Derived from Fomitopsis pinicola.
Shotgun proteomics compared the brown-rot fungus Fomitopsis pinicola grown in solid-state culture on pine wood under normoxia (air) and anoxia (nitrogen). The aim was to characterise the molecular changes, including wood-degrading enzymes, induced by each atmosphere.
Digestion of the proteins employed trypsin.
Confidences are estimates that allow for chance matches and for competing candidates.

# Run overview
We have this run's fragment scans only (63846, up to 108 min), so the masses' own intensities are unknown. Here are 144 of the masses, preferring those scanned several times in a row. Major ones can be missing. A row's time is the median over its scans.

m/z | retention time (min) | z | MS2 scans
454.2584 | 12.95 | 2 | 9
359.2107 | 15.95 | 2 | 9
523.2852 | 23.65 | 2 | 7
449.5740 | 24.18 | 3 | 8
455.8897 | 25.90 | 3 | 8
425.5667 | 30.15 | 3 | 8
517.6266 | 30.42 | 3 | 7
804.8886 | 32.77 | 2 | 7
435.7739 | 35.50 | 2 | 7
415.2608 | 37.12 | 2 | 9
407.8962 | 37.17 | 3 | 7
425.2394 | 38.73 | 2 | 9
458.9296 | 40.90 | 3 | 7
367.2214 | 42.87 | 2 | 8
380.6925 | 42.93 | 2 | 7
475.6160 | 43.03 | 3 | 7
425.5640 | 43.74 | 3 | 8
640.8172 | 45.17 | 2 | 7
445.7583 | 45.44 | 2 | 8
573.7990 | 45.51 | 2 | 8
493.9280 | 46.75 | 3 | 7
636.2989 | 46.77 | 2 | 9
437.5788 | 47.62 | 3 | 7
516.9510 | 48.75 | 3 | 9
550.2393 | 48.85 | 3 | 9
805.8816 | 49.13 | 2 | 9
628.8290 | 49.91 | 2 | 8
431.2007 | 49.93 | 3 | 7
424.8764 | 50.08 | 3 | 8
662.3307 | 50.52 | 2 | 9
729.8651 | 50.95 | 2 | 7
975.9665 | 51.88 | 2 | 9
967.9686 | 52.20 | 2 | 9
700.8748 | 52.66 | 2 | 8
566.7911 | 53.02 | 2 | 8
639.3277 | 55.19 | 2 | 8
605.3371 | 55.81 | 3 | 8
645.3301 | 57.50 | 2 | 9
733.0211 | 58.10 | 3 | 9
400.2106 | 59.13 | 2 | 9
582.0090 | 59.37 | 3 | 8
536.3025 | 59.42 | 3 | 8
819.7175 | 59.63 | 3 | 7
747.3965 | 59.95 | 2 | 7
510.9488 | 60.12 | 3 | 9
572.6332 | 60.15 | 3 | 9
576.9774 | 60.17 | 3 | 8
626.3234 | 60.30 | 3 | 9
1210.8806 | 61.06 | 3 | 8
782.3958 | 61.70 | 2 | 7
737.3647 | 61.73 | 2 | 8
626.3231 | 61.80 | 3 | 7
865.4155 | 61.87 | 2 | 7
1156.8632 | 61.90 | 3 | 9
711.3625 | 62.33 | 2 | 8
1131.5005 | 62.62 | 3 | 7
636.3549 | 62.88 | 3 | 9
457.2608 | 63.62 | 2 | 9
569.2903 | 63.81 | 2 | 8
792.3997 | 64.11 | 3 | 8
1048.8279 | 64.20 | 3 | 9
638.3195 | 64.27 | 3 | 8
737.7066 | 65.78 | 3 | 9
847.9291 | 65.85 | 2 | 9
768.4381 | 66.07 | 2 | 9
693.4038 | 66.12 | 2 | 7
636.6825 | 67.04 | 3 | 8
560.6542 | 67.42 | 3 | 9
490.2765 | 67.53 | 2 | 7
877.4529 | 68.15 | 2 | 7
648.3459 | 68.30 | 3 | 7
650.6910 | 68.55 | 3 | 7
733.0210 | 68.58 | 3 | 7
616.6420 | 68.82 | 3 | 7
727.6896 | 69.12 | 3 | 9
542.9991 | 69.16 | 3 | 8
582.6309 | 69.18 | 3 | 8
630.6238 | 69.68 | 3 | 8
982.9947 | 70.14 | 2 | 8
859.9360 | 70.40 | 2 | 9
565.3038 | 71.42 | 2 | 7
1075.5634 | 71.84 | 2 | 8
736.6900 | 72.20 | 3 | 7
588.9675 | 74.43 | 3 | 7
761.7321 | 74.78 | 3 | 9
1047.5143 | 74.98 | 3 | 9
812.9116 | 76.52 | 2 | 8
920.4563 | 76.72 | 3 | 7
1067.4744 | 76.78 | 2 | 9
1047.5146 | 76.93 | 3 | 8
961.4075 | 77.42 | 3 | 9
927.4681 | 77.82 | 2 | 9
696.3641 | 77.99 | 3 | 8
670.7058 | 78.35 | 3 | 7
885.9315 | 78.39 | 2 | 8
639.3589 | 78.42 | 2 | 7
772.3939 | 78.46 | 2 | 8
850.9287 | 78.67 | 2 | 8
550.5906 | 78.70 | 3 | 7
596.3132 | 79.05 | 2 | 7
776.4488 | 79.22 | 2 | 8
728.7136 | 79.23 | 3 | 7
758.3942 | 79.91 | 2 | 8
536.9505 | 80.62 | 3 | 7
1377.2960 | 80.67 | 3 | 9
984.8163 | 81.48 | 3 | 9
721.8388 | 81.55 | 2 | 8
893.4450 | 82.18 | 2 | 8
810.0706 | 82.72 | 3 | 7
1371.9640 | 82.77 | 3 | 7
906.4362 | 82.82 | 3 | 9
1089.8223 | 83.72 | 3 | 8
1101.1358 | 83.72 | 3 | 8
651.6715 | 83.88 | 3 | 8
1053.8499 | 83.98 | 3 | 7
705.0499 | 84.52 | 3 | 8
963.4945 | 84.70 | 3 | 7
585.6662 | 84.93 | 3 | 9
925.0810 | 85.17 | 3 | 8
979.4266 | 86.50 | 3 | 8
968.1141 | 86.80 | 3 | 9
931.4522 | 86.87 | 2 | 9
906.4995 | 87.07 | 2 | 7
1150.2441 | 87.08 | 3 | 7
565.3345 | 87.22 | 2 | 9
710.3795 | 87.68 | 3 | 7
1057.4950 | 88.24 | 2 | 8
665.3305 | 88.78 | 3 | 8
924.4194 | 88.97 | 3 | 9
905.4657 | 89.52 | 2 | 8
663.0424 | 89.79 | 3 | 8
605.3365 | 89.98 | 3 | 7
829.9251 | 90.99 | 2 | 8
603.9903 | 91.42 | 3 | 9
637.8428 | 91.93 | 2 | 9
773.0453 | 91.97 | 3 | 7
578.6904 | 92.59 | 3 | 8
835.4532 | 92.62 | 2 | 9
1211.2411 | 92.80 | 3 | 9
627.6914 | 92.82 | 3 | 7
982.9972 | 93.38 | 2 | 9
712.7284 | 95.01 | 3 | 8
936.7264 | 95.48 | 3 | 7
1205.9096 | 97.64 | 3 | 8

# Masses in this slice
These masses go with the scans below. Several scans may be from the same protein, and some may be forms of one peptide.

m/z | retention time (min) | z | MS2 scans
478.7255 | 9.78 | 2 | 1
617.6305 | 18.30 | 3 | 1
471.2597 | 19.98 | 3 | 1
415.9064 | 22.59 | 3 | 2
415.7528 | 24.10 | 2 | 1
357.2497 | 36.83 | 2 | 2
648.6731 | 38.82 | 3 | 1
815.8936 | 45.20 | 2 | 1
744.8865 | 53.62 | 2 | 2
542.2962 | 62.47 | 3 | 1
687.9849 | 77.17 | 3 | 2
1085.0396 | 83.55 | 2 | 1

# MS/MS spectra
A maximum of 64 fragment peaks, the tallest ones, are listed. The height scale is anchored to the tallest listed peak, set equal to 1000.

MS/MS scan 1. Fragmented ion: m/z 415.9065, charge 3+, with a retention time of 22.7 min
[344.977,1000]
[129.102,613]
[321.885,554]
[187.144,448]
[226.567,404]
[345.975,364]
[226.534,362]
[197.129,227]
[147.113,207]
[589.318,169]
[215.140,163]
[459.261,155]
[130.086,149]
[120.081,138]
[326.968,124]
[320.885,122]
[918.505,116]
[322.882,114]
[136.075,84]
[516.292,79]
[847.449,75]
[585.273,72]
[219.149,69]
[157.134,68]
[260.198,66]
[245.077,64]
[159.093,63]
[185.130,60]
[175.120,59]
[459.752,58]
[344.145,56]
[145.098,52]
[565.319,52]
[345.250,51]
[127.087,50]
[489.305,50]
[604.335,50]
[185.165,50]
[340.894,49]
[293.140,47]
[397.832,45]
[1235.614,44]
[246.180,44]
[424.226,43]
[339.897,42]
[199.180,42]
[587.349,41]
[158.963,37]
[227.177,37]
Assignments: y1 at 147.11; y2 at 246.18; y8 at 918.51; y8++ at 459.75; y9++ at 516.29; b2 at 215.14; y1-H2O at 129.10; y1-NH3 at 130.09; b2-H2O at 197.13; a2 at 187.14
Leading candidate: LTITNNTELVK [probable, 90%]
From: Uncharacterized protein (FOMPIDRAFT_1118659, S8EGG3, Fomitopsis schrenkii)

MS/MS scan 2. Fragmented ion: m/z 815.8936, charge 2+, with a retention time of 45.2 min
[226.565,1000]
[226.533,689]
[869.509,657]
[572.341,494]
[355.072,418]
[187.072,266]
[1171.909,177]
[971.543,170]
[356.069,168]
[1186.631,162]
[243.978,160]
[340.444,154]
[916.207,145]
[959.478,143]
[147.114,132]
Assignments: y1 at 147.11; y5 at 572.34; y8 at 869.51; y11 at 1186.63; b2 at 187.07
Leading candidate: GEEEDTTPSLPSQIK [probable, 90%]
From: Importin N-terminal domain-containing protein (FOMPIDRAFT_1025652, S8DQW8, Fomitopsis schrenkii)

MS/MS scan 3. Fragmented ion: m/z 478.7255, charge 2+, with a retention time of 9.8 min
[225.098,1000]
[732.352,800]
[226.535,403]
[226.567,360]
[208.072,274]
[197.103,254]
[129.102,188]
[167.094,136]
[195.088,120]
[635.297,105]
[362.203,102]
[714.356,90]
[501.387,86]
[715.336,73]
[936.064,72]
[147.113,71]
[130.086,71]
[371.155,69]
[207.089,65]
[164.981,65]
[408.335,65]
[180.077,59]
Assignments: y1 at 147.11; y3 at 362.20; y6 at 635.30; y7 at 732.35; b2 at 225.10; y1-H2O at 129.10; y1-NH3 at 130.09; b2-H2O at 207.09; a2 at 197.10; internal-PSGE at 371.16
Leading candidate: SHPSGESQK [probable, 85%]
From: Coatomer subunit zeta (FOMPIDRAFT_1023807, S8E5U3, Fomitopsis schrenkii)

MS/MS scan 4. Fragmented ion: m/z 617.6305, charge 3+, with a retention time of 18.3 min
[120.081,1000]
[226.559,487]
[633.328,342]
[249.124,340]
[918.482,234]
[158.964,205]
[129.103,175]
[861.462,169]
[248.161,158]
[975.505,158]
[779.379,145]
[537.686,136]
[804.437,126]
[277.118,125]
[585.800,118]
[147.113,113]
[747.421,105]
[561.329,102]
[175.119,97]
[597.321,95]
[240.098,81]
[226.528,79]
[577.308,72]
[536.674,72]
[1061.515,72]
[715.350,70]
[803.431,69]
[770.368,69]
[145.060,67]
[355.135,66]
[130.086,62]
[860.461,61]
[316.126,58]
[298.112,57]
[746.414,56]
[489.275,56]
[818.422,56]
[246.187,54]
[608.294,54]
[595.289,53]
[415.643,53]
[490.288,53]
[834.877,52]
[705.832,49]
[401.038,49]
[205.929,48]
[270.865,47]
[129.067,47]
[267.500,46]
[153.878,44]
Assignments: y1 at 147.11; y2 at 248.16; y4 at 490.29; y5 at 561.33; y7 at 818.42; y9 at 1061.52; b2 at 277.12; y1-H2O at 129.10; y1-NH3 at 130.09; y12-NH3++ at 715.35; y13-NH3++ at 779.38; a2 at 249.12; imm F at 120.08
Leading candidate: FEQQEKENEQAELTK [confident, 99%]
From: ATP synthase subunit 4 (FOMPIDRAFT_1026233, S8F615, Fomitopsis schrenkii)

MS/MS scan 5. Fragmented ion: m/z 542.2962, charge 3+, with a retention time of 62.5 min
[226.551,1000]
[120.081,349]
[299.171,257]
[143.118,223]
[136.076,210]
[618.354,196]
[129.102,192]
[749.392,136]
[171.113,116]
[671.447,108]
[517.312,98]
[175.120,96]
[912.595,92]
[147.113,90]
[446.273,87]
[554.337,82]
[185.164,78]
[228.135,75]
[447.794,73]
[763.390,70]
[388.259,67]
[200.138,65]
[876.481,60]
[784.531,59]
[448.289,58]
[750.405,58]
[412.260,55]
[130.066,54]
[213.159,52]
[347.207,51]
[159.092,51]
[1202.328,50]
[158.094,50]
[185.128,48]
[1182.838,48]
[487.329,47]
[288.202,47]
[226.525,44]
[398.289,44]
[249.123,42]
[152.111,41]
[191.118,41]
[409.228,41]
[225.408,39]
Assignments: y1 at 175.12; y3 at 347.21; y4 at 446.27; y5 at 517.31; y6 at 618.35; y7 at 749.39; b2 at 200.14; b7 at 763.39; b8 at 876.48; y1-NH3 at 158.09; imm Y at 136.08
Leading candidate: AKDTAIYIMTAVATR [confident, 99%]
From: Importin N-terminal domain-containing protein (FOMPIDRAFT_1025652, S8DQW8, Fomitopsis schrenkii)

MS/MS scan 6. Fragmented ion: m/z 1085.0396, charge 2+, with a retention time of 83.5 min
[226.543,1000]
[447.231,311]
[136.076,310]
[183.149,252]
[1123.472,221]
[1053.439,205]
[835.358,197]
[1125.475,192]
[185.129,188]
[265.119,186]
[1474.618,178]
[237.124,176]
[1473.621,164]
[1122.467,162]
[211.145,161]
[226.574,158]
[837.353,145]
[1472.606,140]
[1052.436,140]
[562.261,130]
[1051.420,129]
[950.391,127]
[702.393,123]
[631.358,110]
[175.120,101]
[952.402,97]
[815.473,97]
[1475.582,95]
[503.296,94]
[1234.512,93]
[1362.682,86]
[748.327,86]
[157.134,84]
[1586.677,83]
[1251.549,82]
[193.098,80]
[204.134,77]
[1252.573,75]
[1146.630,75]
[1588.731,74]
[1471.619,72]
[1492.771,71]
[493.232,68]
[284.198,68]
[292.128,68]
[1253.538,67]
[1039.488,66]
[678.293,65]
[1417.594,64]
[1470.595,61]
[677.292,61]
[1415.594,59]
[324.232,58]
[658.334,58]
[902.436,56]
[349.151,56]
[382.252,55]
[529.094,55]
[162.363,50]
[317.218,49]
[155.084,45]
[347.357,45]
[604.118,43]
Assignments: y2 at 204.13; y3 at 317.22; y4 at 503.30; y6 at 631.36; y7 at 702.39; y8 at 815.47; y11 at 1146.63; y13 at 1362.68; b2 at 185.13; b3 at 284.20; a2 at 157.13; imm Y at 136.08
Leading candidate: ALVSSGYESETTEIAGAWIGK [confident, 99%]
From: Importin N-terminal domain-containing protein (FOMPIDRAFT_1025652, S8DQW8, Fomitopsis schrenkii)

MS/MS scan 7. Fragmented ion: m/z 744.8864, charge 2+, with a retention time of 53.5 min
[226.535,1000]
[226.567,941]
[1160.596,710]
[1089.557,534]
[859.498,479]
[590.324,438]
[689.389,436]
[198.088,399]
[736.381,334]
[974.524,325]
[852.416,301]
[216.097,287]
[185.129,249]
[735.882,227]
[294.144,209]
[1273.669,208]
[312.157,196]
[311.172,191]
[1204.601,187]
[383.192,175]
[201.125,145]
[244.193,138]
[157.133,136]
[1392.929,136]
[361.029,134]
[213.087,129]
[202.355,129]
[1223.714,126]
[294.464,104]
Assignments: y5 at 590.32; y6 at 689.39; y8 at 859.50; y9 at 974.52; y10 at 1089.56; y11 at 1160.60; y12 at 1273.67; b2 at 216.10; b2-H2O at 198.09; b3-H2O at 311.17; b3-NH3 at 312.16; b4-NH3 at 383.19; parent-H2O++ at 735.88; parent-NH3++ at 736.38; internal-IA-CO at 157.13; internal-IA at 185.13; internal-SI at 201.13
Leading candidate: QSIADDGLVSQSLR [confident, 99%]
From: Importin N-terminal domain-containing protein (FOMPIDRAFT_1025652, S8DQW8, Fomitopsis schrenkii)

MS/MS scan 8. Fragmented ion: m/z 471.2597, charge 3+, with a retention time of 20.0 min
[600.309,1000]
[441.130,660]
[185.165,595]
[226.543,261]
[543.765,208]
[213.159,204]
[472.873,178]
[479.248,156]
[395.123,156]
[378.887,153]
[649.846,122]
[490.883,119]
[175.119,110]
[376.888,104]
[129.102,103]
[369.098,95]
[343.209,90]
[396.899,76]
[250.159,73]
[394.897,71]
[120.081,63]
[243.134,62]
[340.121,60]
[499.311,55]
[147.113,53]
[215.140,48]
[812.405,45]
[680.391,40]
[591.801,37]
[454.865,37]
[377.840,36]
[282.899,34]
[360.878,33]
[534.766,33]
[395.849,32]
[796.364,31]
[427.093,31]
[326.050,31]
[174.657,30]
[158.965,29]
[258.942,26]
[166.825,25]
Assignments: y1 at 175.12; y3 at 343.21; y4 at 499.31; y4++ at 250.16; y8++ at 479.25; y9++ at 543.77; y10++ at 600.31; y11++ at 649.85; b2 at 213.16; y7-NH3 at 812.41; y9-H2O++ at 534.77; y10-NH3++ at 591.80; a2 at 185.17; internal-LE-CO at 215.14; internal-LE at 243.13
Leading candidate: LVLEQSQDRPAR [confident, 99%]
From: Importin N-terminal domain-containing protein (FOMPIDRAFT_1025652, S8DQW8, Fomitopsis schrenkii)

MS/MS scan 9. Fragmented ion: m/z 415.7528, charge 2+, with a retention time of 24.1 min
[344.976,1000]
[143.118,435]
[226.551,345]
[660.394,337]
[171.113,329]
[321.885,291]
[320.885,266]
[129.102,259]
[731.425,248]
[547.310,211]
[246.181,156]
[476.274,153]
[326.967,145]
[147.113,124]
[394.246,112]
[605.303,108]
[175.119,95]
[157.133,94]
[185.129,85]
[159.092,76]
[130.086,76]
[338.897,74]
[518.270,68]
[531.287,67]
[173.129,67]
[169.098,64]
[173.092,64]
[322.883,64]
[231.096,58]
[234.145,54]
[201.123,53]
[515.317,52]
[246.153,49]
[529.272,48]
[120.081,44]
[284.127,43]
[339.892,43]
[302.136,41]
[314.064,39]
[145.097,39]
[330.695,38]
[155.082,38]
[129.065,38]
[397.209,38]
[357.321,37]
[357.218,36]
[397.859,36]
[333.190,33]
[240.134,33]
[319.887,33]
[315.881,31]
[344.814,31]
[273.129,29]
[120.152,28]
Assignments: y1 at 147.11; y2 at 246.18; y4 at 476.27; y5 at 547.31; y6 at 660.39; y6++ at 330.70; y7 at 731.43; b2 at 171.11; y1-H2O at 129.10; y1-NH3 at 130.09; y3-H2O at 357.22; a2 at 143.12; internal-ATE-H2O at 284.13; internal-ATE at 302.14
Leading candidate: VALATEVK [confident, 98%]
From: ATP synthase subunit 4 (FOMPIDRAFT_1026233, S8F615, Fomitopsis schrenkii)

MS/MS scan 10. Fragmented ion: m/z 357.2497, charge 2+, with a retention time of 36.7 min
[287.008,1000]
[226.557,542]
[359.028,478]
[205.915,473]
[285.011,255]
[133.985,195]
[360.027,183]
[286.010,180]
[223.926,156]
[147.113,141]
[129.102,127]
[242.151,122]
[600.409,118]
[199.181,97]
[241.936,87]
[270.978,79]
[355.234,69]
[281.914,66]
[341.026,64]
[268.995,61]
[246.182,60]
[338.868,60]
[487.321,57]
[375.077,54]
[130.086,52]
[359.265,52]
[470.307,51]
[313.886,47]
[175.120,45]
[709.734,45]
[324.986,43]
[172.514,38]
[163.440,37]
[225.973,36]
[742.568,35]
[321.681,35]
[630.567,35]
Assignments: none made
Leading candidate: unidentified

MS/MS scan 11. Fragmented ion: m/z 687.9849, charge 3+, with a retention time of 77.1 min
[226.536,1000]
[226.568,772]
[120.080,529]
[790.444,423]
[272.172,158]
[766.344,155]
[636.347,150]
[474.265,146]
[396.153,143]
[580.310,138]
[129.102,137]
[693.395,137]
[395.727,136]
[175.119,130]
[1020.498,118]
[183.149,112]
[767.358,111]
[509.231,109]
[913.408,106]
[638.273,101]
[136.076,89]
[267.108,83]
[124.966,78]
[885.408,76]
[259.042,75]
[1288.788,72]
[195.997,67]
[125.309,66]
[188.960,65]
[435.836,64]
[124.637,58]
Assignments: y1 at 175.12; y4 at 580.31; y5 at 693.40; y6 at 790.44; y6++ at 395.73; y8 at 1020.50; b2 at 267.11; b3 at 396.15; b4 at 509.23; b5 at 638.27; b6 at 766.34; b7 at 913.41; a7 at 885.41; imm F at 120.08; imm Y at 136.08
Leading candidate: EHEIEQFEDDPLEYIR [confident, 99%]
From: Importin N-terminal domain-containing protein (FOMPIDRAFT_1025652, S8DQW8, Fomitopsis schrenkii)

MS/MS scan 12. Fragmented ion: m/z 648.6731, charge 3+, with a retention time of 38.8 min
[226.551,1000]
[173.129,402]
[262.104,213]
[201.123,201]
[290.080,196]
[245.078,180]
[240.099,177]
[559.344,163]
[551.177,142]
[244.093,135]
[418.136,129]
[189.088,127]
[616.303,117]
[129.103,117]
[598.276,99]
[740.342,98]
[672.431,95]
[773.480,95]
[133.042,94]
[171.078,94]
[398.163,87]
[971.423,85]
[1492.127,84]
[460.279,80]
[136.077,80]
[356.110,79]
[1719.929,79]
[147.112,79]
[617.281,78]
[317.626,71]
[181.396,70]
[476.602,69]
Assignments: y1 at 147.11; y3++ at 173.13; y4 at 460.28; y5 at 559.34; y6 at 672.43; y7 at 773.48; y1-H2O at 129.10
Leading candidate: GSTTQHGVTSTNTLVDVVK [probable, 90%]
From: Importin N-terminal domain-containing protein (FOMPIDRAFT_1025652, S8DQW8, Fomitopsis schrenkii)

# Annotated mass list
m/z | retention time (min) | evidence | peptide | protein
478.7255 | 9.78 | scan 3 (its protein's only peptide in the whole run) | SHPSGESQK | Coatomer subunit zeta (S8E5U3) (rests on one peptide)
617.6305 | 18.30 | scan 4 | FEQQEKENEQAELTK | ATP synthase subunit 4 (S8F615)
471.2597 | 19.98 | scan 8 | LVLEQSQDRPAR | Importin N-terminal domain-containing protein (S8DQW8)
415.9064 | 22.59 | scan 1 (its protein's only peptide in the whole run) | LTITNNTELVK | Uncharacterized protein (S8EGG3) (rests on one peptide)
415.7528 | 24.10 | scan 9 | VALATEVK | ATP synthase subunit 4 (S8F615)
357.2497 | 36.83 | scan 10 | unknown | -
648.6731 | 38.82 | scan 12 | GSTTQHGVTSTNTLVDVVK | Importin N-terminal domain-containing protein (S8DQW8)
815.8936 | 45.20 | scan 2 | GEEEDTTPSLPSQIK | Importin N-terminal domain-containing protein (S8DQW8)
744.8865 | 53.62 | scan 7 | QSIADDGLVSQSLR | Importin N-terminal domain-containing protein (S8DQW8)
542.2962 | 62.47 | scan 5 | AKDTAIYIMTAVATR | Importin N-terminal domain-containing protein (S8DQW8)
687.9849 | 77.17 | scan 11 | EHEIEQFEDDPLEYIR | Importin N-terminal domain-containing protein (S8DQW8)
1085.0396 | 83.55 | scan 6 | ALVSSGYESETTEIAGAWIGK | Importin N-terminal domain-containing protein (S8DQW8)

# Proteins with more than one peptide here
- Scans 2, 5, 6, 7, 8, 11 and 12: 7 peptides of Importin N-terminal domain-containing protein (FOMPIDRAFT_1025652, S8DQW8, Fomitopsis schrenkii). These scans cover residues 40-51, 251-265, 306-319, 356-371, 401-421 and 436-469 of its 989 residues.
- Scans 4 and 9: 2 peptides of ATP synthase subunit 4 (FOMPIDRAFT_1026233, S8F615, Fomitopsis schrenkii). These scans cover residues 176-183 and 192-206 of its 242 residues.